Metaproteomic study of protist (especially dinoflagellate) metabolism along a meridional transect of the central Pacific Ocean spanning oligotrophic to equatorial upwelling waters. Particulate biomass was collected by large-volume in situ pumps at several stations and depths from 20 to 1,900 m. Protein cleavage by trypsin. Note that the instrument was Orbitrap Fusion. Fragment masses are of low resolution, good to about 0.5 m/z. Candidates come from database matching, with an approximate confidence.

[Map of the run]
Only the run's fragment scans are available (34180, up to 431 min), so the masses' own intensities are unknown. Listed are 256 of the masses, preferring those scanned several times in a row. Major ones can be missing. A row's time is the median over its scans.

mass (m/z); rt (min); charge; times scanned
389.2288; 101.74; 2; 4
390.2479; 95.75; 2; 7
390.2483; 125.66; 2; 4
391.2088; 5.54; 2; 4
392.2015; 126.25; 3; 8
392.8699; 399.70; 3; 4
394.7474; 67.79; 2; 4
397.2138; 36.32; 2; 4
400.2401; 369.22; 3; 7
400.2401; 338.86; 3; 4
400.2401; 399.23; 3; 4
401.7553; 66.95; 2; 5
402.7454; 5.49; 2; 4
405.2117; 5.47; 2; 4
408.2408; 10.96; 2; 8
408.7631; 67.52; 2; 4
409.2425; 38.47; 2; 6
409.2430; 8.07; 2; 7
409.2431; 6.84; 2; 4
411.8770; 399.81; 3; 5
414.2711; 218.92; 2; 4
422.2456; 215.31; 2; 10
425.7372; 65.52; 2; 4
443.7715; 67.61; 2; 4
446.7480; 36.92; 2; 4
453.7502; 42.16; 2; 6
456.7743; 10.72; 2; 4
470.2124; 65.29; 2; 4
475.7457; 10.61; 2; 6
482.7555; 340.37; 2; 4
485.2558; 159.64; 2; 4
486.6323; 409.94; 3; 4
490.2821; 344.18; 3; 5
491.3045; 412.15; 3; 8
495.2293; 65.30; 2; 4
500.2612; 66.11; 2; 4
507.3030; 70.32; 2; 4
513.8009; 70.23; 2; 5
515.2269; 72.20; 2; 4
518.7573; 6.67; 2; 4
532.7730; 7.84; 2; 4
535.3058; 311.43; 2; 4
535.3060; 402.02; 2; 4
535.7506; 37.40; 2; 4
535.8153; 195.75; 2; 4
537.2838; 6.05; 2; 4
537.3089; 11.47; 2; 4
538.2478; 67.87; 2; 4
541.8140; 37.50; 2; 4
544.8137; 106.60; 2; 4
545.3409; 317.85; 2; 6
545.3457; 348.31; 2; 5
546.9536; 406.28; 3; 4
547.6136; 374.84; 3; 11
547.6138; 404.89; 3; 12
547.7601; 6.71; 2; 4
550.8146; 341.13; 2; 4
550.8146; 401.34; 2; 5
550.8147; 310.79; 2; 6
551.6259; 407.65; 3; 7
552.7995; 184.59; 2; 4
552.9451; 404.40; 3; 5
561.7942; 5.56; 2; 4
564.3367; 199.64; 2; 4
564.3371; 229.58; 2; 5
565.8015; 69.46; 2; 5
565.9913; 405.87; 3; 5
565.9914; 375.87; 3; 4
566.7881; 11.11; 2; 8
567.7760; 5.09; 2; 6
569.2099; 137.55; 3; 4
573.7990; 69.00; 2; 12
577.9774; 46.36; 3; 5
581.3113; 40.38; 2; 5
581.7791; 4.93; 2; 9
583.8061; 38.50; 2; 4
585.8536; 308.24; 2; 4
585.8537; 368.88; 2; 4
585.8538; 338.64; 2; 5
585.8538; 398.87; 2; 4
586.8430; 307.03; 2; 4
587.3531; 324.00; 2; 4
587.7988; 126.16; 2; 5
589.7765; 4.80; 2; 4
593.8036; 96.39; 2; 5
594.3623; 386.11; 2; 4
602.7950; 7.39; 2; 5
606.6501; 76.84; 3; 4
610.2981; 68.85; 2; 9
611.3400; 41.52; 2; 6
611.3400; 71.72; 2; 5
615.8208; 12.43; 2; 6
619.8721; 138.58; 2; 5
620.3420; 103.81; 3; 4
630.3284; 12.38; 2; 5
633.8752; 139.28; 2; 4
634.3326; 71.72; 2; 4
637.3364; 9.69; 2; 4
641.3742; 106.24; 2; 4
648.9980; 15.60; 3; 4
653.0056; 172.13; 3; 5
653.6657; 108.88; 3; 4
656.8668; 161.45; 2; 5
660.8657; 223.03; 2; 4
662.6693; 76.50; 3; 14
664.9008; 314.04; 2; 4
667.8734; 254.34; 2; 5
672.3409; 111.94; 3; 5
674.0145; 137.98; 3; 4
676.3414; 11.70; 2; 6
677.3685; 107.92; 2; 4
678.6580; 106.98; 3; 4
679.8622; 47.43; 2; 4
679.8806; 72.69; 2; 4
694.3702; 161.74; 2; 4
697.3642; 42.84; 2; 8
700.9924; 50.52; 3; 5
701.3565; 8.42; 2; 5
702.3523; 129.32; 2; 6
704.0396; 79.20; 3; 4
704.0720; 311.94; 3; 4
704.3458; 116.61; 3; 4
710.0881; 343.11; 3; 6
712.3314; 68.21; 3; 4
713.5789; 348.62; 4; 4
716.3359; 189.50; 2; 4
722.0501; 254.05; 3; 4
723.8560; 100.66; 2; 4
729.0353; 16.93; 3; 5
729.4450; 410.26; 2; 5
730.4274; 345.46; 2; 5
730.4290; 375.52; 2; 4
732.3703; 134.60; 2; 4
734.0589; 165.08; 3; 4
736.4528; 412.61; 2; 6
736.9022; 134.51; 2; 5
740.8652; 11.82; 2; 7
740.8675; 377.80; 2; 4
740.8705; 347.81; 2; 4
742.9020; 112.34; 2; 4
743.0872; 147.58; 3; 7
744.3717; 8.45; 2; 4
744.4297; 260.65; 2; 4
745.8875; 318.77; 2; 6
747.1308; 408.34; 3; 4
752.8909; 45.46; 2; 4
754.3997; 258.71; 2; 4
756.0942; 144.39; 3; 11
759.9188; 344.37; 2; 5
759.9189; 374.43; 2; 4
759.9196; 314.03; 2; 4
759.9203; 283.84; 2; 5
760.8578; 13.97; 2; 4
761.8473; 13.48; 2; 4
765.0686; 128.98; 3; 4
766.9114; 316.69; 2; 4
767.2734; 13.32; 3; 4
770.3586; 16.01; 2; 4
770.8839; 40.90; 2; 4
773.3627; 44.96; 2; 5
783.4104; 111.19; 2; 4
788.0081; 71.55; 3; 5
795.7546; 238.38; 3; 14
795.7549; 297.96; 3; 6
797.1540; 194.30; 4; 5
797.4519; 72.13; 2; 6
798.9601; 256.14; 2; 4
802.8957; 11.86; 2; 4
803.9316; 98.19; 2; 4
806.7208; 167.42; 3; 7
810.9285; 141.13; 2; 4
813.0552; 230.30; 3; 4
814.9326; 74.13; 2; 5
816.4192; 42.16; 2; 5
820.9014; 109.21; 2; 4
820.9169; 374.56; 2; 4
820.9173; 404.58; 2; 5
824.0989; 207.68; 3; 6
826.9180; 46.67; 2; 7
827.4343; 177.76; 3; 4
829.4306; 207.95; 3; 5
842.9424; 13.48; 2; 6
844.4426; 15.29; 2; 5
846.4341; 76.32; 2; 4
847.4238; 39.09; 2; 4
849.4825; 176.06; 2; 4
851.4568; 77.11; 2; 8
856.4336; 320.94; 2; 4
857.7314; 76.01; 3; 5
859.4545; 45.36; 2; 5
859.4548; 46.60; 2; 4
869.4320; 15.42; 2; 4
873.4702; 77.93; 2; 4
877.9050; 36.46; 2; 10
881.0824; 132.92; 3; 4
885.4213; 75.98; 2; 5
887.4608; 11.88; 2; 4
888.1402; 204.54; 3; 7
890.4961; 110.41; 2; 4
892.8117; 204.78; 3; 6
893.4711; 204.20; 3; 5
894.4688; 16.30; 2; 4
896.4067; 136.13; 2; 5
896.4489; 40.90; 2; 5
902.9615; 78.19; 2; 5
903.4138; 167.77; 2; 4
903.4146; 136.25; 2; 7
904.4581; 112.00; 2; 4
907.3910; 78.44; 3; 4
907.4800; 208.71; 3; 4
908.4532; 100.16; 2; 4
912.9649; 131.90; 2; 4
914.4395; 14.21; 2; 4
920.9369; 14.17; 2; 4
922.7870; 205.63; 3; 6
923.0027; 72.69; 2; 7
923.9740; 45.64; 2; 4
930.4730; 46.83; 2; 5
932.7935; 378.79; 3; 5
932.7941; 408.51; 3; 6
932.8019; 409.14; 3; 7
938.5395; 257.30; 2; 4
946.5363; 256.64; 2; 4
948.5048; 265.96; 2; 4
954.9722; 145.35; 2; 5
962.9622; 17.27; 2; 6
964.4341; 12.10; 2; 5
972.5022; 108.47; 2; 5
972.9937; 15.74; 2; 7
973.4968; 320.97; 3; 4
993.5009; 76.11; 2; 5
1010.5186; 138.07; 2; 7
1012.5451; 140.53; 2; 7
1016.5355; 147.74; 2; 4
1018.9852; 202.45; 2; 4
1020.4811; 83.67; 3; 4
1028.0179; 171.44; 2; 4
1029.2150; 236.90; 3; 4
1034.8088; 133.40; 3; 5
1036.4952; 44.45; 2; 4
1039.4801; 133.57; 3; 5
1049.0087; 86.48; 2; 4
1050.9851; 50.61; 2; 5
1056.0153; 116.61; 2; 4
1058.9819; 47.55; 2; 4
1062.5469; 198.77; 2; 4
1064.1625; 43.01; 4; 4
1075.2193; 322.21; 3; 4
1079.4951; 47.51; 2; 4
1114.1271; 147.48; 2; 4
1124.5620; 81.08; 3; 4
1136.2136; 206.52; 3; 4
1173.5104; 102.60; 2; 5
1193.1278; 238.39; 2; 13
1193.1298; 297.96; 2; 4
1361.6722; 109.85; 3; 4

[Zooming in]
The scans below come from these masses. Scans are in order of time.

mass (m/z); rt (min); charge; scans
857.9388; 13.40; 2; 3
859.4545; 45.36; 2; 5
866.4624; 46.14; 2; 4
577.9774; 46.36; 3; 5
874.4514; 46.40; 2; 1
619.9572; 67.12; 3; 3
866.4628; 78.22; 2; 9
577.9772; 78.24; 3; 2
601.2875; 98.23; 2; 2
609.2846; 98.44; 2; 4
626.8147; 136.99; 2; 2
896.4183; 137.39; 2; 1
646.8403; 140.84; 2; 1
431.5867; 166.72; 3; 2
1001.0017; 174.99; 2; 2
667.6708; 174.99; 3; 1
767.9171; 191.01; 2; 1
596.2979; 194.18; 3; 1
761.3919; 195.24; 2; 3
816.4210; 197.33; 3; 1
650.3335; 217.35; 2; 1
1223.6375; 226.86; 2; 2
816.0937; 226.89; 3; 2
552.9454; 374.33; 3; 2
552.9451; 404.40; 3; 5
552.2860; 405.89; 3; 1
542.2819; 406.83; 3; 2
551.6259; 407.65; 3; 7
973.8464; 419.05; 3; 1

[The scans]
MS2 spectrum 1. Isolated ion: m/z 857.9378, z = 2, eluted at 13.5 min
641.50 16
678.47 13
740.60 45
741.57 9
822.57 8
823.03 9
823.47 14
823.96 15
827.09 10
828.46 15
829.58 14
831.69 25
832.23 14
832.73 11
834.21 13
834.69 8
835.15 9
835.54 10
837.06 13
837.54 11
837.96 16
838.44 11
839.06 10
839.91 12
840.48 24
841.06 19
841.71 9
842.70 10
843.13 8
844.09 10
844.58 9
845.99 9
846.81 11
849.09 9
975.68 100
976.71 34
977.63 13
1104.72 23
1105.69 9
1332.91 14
Fragment assignments:
- 678.47: y5
- 975.68: y8
- 1104.72: y9
- 1332.91: y11
- 822.57: y14(2+)
- 740.60: b7
- 837.54: b8
- 849.09: prec-H2O(2+)
- 741.57: b7 13C
- 976.71: y8 13C
- 1105.69: y9 13C
Likeliest peptide: AVLVDLEPTVC[Carbamidomethyl]DEVR [90%]

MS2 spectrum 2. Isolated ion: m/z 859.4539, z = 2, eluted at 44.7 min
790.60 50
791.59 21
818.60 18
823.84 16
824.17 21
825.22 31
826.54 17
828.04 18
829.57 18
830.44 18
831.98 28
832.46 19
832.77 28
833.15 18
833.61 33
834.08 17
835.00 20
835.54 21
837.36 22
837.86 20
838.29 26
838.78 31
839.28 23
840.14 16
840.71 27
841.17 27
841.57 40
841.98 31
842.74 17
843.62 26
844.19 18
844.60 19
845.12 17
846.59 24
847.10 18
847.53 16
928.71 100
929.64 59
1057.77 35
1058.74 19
Fragment assignments:
- 928.71: y8
- 1057.77: y9
- 790.60: b7
- 791.59: b7 13C
- 929.64: y8 13C
- 1058.74: y9 13C
Likeliest peptide: AVYVDLEPTVIDEVR [60%]

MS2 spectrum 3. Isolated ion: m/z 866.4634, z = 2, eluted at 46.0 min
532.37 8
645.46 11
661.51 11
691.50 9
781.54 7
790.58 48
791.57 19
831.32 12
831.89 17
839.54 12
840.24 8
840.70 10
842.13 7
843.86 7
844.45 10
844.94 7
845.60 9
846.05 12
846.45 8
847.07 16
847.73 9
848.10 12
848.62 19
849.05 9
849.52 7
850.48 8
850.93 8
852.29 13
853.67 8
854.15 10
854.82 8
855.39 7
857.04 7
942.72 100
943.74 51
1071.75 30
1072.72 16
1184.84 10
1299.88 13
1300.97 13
Fragment assignments: -
Likeliest peptide: no peptide assigned

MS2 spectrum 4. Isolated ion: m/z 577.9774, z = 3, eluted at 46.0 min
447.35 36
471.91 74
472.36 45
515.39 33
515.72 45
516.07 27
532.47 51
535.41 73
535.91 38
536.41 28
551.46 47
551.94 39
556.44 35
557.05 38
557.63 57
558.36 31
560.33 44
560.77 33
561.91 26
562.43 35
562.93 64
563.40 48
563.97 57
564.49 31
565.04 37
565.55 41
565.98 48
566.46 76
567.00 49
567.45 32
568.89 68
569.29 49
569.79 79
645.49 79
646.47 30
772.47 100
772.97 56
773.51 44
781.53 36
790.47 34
Fragment assignments:
- 532.47: y4
- 645.49: y5
- 471.91: y8(2+)
- 781.53: y13(2+)
- 790.47: b7
- 646.47: y5 13C
Likeliest peptide: AVYVDLEPTVID[Methyl]EVR [20%]; or AVYVDLEPTVIDE[Methyl]VR [15%]
These differ only in where the modification sits.

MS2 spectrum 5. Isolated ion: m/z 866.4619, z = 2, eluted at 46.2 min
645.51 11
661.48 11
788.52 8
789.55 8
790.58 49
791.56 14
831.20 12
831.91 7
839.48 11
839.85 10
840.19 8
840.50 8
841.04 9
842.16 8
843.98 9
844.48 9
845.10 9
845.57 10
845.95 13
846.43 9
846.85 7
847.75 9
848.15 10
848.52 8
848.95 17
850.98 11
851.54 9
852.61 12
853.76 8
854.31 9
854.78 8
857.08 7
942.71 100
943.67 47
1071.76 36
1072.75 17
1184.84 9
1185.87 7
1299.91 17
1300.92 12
Fragment assignments:
- 645.51: y5
- 845.57: y7
- 942.71: y8
- 1071.76: y9
- 1184.84: y10
- 1299.91: y11
- 831.20: y14(2+)
- 661.48: b6
- 790.58: b7
- 791.56: b7 13C
- 943.67: y8 13C
- 1072.75: y9 13C
- 1185.87: y10 13C
- 1300.92: y11 13C
Likeliest peptide: AVYVDLEPTVID[Methyl]EVR [50%]; or AVYVDLEPTVIDE[Methyl]VR [35%]
These differ only in where the modification sits.

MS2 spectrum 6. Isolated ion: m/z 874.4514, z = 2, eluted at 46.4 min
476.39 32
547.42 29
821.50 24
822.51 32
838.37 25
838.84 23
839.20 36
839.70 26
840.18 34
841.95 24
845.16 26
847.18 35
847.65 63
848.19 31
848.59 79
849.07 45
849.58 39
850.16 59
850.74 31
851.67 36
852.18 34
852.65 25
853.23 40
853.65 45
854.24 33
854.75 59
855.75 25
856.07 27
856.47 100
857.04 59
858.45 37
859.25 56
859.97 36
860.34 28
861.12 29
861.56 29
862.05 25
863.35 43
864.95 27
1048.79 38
Fragment assignments: -
Likeliest peptide: unassigned

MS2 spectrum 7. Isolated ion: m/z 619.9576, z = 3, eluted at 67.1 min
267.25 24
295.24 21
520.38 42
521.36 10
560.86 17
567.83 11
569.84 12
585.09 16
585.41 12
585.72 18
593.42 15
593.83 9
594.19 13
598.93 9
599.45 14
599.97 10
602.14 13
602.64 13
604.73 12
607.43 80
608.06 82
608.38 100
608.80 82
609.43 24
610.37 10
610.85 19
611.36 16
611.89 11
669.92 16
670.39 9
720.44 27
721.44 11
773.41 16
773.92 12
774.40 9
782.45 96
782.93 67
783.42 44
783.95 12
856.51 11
Fragment assignments:
- 520.38: y4
- 607.43: y5
- 720.44: y6
- 782.45: y14(2+)
- 295.24: b2
- 569.84: b10(2+)
- 669.92: b12(2+)
- 560.86: b10-H2O(2+)
- 267.25: a2
- 521.36: y4 13C
- 721.44: y6 13C
Likeliest peptide: FFADKPDESTLSPEM[Oxidation]K [90%]

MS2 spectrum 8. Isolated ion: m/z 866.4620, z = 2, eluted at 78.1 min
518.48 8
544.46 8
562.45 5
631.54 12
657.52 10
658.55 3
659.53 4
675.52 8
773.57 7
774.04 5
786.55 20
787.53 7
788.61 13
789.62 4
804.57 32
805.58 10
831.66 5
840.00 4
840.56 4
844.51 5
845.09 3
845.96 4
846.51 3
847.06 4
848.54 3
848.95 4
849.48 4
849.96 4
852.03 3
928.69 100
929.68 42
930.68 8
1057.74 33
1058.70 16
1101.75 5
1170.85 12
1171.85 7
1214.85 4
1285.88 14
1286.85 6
Fragment assignments: -
Likeliest peptide: unassigned

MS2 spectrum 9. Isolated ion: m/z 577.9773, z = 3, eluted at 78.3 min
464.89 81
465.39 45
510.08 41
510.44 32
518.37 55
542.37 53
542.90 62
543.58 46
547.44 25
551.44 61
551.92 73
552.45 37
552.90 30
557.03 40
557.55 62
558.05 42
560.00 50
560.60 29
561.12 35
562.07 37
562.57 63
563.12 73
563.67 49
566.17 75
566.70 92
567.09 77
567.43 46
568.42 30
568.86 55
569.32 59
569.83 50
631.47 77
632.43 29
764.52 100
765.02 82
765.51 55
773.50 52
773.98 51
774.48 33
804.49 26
Fragment assignments: -
Likeliest peptide: not identified

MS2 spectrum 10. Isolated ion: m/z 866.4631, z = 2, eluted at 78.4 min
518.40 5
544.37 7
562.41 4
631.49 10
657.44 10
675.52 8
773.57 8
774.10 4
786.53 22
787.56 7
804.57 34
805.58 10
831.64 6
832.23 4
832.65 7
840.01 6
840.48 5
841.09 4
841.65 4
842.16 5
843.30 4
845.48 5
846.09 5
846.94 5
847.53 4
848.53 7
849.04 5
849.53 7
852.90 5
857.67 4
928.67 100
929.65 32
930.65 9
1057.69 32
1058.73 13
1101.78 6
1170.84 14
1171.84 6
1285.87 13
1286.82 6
Fragment assignments: -
Likeliest peptide: not identified

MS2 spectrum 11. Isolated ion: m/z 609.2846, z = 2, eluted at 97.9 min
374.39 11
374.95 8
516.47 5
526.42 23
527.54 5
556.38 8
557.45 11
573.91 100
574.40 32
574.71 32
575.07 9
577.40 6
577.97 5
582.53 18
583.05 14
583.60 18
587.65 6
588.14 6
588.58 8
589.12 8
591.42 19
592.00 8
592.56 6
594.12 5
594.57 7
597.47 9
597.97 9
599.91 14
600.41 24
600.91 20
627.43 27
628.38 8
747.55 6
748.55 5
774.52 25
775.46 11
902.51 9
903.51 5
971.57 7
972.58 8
Fragment assignments:
- 627.43: y5
- 774.52: y6
- 902.51: y7
- 516.47: y8(2+)
- 591.42: b5
- 574.40: b5-NH3
- 600.41: prec-H2O(2+)
- 628.38: y5 13C
- 775.46: y6 13C
- 903.51: y7 13C
Likeliest peptide: VSEQFSAM[Oxidation]FR [90%]

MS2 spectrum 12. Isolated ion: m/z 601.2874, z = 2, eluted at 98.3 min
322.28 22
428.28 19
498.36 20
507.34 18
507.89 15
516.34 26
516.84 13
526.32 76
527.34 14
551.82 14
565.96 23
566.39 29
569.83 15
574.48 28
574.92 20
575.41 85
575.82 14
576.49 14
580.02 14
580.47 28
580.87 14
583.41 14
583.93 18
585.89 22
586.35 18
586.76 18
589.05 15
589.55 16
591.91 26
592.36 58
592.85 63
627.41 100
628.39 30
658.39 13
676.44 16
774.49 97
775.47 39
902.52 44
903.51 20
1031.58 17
Fragment assignments: -
Likeliest peptide: unidentified

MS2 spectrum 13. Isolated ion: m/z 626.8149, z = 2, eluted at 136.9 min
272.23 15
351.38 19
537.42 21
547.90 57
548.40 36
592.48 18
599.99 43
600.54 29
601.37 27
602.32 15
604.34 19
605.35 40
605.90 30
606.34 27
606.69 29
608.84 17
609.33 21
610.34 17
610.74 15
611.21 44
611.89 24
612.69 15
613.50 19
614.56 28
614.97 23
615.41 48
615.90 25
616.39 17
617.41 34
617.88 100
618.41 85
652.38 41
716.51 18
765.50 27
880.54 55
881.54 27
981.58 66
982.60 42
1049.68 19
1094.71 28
Fragment assignments:
- 351.38: y3
- 537.42: y4
- 652.38: y5
- 765.50: y6
- 880.54: y7
- 981.58: y8
- 1094.71: y9
- 547.90: y9(2+)
- 272.23: b3
- 716.51: b7
- 1049.68: b9
- 617.88: prec-H2O(2+)
- 881.54: y7 13C
- 982.60: y8 13C
Likeliest peptide: SALTDLDWFGK [99%]

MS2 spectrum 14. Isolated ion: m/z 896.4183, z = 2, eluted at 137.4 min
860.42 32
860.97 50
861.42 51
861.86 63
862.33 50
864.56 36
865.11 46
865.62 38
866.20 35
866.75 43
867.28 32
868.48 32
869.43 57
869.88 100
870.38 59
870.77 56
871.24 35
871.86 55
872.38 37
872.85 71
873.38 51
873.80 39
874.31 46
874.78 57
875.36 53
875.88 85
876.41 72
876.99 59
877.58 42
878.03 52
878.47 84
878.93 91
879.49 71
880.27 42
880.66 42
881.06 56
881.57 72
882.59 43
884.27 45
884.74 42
Fragment assignments:
- 878.47: y7
Likeliest peptide: SMSIM[Oxidation]NSFINDIFEK [40%]; or SM[Oxidation]SIMNSFINDIFEK [15%]
These differ only in where the modification sits.

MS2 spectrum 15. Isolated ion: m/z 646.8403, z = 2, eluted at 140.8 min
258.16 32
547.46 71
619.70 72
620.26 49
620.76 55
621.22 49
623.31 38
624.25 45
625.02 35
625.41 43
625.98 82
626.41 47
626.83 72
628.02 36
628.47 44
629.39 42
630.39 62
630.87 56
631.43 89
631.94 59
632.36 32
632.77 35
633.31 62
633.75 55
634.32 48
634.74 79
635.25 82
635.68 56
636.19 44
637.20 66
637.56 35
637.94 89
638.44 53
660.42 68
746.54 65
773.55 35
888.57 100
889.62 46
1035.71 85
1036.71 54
Fragment assignments:
- 547.46: y5
- 660.42: y6
- 773.55: y7
- 888.57: y8
- 1035.71: y9
- 258.16: b3
- 633.31: b6
- 746.54: b7
- 637.94: prec-H2O(2+)
- 889.62: y8 13C
- 1036.71: y9 13C
Likeliest peptide: DAAFDLLDAITK [90%]

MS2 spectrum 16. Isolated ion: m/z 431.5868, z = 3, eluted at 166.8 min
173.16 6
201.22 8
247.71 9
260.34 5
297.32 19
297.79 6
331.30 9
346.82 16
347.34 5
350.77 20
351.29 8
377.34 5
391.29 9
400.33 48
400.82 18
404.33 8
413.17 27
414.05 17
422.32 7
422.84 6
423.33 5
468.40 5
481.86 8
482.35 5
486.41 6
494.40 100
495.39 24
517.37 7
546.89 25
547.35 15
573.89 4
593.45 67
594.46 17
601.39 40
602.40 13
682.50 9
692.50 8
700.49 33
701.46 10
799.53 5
Fragment assignments:
- 260.34: y2
- 331.30: y3
- 494.40: y4
- 247.71: y4(2+)
- 593.45: y5
- 297.32: y5(2+)
- 692.50: y6
- 346.82: y6(2+)
- 404.33: y7(2+)
- 546.89: y10(2+)
- 201.22: b2
- 486.41: b5
- 601.39: b6
- 700.49: b7
- 350.77: b7(2+)
- 799.53: b8
- 400.33: b8(2+)
- 481.86: b9(2+)
- 517.37: b10(2+)
- 573.89: b11(2+)
- 468.40: b5-H2O
- 682.50: b7-H2O
- 391.29: b8-H2O(2+)
- 173.16: a2
- 495.39: y4 13C
- 594.46: y5 13C
- 602.40: b6 13C
- 701.46: b7 13C
Likeliest peptide: TVTALDVVYALK [99%]

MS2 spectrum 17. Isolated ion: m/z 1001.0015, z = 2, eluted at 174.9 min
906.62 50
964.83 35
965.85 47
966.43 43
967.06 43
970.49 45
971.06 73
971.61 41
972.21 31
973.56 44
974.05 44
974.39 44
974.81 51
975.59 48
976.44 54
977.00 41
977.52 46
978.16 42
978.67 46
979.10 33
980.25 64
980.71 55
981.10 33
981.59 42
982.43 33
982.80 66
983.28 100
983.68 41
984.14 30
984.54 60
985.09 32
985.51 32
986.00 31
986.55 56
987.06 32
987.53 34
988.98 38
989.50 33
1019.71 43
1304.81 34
Fragment assignments:
- 906.62: y8
- 1019.71: y9
- 1304.81: y12
Likeliest peptide: DYFATVDGIIFLVDAADR [60%]

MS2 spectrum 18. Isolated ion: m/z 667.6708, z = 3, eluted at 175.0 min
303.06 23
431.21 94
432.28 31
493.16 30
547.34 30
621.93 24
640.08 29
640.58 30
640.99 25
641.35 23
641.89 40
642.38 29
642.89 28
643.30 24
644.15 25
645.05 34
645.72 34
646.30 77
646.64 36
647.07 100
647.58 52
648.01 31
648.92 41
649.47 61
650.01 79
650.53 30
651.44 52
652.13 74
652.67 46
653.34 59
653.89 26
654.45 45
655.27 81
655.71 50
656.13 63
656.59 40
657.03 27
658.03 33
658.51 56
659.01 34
Fragment assignments:
- 547.34: y5
- 646.30: y6
- 621.93: b11(2+)
Likeliest peptide: DYFATVDGIIFLVDAADR [60%]

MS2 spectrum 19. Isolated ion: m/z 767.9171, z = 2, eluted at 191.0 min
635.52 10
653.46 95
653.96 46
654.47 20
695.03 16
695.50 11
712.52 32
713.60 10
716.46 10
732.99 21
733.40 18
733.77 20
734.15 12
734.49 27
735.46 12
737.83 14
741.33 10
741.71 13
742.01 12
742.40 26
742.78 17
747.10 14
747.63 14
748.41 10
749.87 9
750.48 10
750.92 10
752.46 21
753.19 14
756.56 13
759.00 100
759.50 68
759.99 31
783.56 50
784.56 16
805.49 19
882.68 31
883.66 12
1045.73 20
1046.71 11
Fragment assignments:
- 712.52: y7
- 783.56: y8
- 882.68: y9
- 1045.73: y10
- 752.46: b7
- 734.49: b7-H2O
- 805.49: b8-H2O
- 653.46: b6 or y12(2+)
- 759.00: prec-H2O(2+)
- 713.60: y7 13C
- 735.46: b7-H2O 13C
- 784.56: y8 13C
- 883.66: y9 13C
- 1046.71: y10 13C
Likeliest peptide: AGTPYYVAPQVLAGK [90%]

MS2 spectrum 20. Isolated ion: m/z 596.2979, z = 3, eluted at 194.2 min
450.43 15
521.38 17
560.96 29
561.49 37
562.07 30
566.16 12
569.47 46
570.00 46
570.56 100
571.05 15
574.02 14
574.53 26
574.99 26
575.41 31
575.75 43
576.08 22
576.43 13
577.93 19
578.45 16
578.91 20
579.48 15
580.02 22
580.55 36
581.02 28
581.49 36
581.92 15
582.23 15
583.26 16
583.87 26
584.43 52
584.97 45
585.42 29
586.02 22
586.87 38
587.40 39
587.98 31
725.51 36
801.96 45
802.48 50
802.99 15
Fragment assignments: -
Likeliest peptide: no reliable match

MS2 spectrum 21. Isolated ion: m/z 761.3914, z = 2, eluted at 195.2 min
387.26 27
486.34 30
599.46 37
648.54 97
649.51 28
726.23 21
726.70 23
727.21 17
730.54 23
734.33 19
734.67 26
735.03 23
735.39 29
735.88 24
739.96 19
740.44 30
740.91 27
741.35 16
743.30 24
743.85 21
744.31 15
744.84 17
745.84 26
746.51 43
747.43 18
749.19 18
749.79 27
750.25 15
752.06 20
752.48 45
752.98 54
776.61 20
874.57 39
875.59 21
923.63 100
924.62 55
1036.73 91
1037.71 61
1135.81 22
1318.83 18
Fragment assignments:
- 648.54: y6
- 776.61: y7
- 923.63: y8
- 1036.73: y9
- 1135.81: y10
- 387.26: b3
- 486.34: b4
- 599.46: b5
- 746.51: b6
- 874.57: b7
- 1318.83: b11
- 752.48: prec-H2O(2+)
- 649.51: y6 13C
- 747.43: b6 13C
- 875.59: b7 13C
- 924.62: y8 13C
- 1037.71: y9 13C
Likeliest peptide: C[Carbamidomethyl]PEVLFQPSFIGK [99%]

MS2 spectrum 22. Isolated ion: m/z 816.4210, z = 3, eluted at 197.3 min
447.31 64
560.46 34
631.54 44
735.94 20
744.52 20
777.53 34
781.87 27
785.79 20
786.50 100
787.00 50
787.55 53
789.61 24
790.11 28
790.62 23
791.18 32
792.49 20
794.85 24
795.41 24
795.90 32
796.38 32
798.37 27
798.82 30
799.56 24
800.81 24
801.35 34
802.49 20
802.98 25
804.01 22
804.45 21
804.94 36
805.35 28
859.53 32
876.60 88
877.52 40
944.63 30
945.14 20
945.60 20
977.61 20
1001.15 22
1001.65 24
Fragment assignments:
- 447.31: y4
- 560.46: y5
- 631.54: y6
- 744.52: y7
- 735.94: y15(2+)
- 786.50: y16(2+)
- 777.53: b6
- 876.60: b7
- 977.61: b8
- 944.63: b18(2+)
- 1001.15: b19(2+)
- 859.53: b7-NH3
- 877.52: b7 13C
Likeliest peptide: LINYC[Carbamidomethyl]LVTGGTGPLDELAIN[Deamidated]GQK [65%]; or LINYC[Carbamidomethyl]LVTGGTGPLDELAINGQ[Deamidated]K [20%]
These differ only in where the modification sits.

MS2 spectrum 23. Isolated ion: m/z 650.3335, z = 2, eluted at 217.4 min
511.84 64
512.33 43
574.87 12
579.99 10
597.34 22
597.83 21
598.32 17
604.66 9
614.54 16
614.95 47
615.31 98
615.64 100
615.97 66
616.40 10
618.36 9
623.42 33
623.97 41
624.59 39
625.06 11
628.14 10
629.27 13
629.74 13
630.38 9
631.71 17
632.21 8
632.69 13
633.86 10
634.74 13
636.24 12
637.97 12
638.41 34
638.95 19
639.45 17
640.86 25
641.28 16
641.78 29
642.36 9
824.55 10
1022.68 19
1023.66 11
Fragment assignments:
- 638.41: y6
- 824.55: y7
- 1022.68: y9
- 511.84: y9(2+)
- 641.28: prec-H2O(2+)
- 1023.66: y9 13C
Likeliest peptide: YNPTWHAVVGR [90%]

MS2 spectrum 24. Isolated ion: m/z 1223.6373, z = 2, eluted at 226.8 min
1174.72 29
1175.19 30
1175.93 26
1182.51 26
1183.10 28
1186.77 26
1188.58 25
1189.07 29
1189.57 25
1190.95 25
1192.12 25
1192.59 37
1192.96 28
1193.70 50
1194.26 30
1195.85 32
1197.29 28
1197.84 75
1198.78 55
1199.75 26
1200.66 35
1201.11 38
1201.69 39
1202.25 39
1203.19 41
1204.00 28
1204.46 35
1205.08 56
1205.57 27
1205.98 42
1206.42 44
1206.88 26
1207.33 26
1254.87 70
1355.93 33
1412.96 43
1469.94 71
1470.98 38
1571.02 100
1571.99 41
Fragment assignments:
- 1197.84: y11
- 1254.87: y12
- 1355.93: y13
- 1412.96: y14
- 1469.94: y15
- 1571.02: y16
- 1174.72: b11-H2O
- 1198.78: y11 13C
- 1470.98: y15 13C
- 1571.99: y16 13C
Likeliest peptide: LINYC[Carbamidomethyl]LVTGGTGPLDELAINGQK [90%]

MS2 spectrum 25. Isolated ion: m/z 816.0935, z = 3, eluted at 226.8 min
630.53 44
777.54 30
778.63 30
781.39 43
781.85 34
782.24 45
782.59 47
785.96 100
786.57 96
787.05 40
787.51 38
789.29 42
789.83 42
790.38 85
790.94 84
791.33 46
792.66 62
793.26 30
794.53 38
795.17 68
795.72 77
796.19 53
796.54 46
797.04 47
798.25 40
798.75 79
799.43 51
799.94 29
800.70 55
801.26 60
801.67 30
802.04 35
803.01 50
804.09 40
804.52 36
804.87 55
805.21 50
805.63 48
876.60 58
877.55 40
Fragment assignments:
- 630.53: y6
- 785.96: y16(2+)
Likeliest peptide: LINYC[Carbamidomethyl]LVTGGTGPLDELAINGQK [60%]

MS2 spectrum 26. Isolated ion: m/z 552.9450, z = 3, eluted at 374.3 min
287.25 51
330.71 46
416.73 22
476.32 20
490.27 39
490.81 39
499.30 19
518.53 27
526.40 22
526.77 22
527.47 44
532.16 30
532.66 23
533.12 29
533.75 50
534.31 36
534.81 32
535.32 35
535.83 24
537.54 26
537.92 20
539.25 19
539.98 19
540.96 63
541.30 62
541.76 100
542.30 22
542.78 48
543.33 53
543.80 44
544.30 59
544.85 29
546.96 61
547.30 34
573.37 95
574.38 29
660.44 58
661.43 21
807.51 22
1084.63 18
Fragment assignments: -
Likeliest peptide: not identified

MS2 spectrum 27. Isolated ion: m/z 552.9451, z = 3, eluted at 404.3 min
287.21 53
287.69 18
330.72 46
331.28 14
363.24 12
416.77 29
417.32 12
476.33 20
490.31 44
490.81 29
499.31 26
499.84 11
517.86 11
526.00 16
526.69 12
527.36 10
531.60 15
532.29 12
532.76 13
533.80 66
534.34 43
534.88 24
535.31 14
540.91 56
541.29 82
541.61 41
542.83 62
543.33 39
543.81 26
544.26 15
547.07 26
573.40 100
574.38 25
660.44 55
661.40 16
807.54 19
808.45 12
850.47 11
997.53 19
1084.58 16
Fragment assignments: -
Likeliest peptide: unidentified

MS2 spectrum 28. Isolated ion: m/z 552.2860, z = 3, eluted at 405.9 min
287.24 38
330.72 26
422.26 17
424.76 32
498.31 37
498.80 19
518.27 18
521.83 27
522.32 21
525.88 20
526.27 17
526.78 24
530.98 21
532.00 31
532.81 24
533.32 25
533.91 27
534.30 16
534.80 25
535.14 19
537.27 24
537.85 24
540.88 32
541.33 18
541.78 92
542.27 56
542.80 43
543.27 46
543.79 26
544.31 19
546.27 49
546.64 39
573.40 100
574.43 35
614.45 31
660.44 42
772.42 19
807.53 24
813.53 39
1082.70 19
Fragment assignments: -
Likeliest peptide: none found

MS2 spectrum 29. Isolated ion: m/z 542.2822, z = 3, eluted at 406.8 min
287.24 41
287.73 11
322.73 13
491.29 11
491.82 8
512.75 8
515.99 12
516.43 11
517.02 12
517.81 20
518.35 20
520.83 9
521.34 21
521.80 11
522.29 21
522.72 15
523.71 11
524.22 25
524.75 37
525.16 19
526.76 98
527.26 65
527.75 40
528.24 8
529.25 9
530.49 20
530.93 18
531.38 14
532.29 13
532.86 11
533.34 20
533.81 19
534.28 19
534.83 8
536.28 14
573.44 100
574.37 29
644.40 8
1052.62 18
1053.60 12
Fragment assignments:
- 573.44: y5
- 287.24: y5(2+)
- 644.40: y6
- 322.73: y6(2+)
- 491.29: b8(2+)
- 1052.62: b9
- 526.76: b9(2+)
- 517.81: b9-H2O(2+)
- 536.28: prec-H2O(3+)
- 574.37: y5 13C
- 1053.60: b9 13C
Likeliest peptide: LHFFMTGFAPLTSR [60%]

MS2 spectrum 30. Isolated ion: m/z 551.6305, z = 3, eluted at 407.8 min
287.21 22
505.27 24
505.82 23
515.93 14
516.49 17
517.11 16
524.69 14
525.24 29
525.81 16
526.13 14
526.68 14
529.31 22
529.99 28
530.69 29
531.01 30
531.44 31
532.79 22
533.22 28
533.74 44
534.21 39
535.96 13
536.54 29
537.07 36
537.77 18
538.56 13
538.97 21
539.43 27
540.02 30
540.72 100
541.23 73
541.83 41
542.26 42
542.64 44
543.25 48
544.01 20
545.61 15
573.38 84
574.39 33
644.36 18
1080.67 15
Fragment assignments: -
Likeliest peptide: unassigned

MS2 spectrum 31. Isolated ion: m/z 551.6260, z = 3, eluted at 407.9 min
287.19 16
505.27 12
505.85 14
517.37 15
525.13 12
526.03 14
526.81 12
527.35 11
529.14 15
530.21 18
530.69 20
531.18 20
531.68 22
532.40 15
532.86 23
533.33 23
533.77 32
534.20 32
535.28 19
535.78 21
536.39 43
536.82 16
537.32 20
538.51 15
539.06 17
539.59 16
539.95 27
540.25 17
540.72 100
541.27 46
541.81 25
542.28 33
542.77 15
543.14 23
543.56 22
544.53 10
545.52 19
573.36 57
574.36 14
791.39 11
Fragment assignments:
- 573.36: y5
- 791.39: y7
- 505.27: b8(2+)
- 540.72: b9(2+)
- 527.35: b4-H2O
- 574.36: y5 13C
Likeliest peptide: LHFFM[Oxidation]IGFAPLTSR [40%]

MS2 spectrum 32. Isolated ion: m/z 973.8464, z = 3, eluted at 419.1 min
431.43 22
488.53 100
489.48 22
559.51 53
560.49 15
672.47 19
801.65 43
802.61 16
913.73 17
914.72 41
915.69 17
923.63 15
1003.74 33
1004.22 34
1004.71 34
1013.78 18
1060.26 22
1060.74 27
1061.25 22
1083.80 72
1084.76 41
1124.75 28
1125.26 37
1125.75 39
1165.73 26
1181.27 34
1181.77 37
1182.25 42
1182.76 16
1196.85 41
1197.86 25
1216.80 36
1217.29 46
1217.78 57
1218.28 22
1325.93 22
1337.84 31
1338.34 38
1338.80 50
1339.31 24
Fragment assignments:
- 431.43: y4
- 488.53: y5
- 559.51: y6
- 672.47: y7
- 801.65: y8
- 914.72: y9
- 1013.78: y10
- 1003.74: b20(2+)
- 1060.26: b21(2+)
- 1181.27: b23(2+)
- 1216.80: b24(2+)
- 1337.84: b27(2+)
- 1124.75: b22(2+) or y11-H2O
- 489.48: y5 13C
- 560.49: y6 13C
- 802.61: y8 13C
- 915.69: y9 13C
Likeliest peptide: IGAGAPVYM[Oxidation]AAVLEYLAAEVLELAGNAAR [90%]

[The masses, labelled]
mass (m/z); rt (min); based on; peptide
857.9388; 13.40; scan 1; AVLVDLEPTVC[Carbamidomethyl]DEVR
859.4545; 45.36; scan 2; AVYVDLEPTVIDEVR (uncertain)
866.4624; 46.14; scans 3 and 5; AVYVDLEPTVID[Methyl]EVR (site uncertain)
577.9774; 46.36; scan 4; AVYVDLEPTVID[Methyl]EVR (only a guess)
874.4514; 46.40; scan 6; no label
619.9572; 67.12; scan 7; FFADKPDESTLSPEM[Oxidation]K
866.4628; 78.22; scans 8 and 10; no label
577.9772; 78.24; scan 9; no label
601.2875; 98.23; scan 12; no label
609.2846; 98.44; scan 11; VSEQFSAM[Oxidation]FR
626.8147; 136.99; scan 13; SALTDLDWFGK
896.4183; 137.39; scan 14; SMSIM[Oxidation]NSFINDIFEK (only a guess)
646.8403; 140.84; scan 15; DAAFDLLDAITK
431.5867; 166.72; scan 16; TVTALDVVYALK
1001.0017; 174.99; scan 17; DYFATVDGIIFLVDAADR (uncertain)
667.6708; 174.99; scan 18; DYFATVDGIIFLVDAADR (uncertain)
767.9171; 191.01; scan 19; AGTPYYVAPQVLAGK
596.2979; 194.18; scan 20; no label
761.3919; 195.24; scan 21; C[Carbamidomethyl]PEVLFQPSFIGK
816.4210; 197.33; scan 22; LINYC[Carbamidomethyl]LVTGGTGPLDELAIN[Deamidated]GQK (site uncertain)
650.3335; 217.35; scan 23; YNPTWHAVVGR
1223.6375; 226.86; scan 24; LINYC[Carbamidomethyl]LVTGGTGPLDELAINGQK
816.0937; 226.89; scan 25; LINYC[Carbamidomethyl]LVTGGTGPLDELAINGQK (uncertain)
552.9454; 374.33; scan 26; no label
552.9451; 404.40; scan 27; no label
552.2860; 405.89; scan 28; no label
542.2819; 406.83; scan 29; LHFFMTGFAPLTSR (uncertain)
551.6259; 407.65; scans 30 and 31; LHFFM[Oxidation]IGFAPLTSR (only a guess)
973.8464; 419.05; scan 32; IGAGAPVYM[Oxidation]AAVLEYLAAEVLELAGNAAR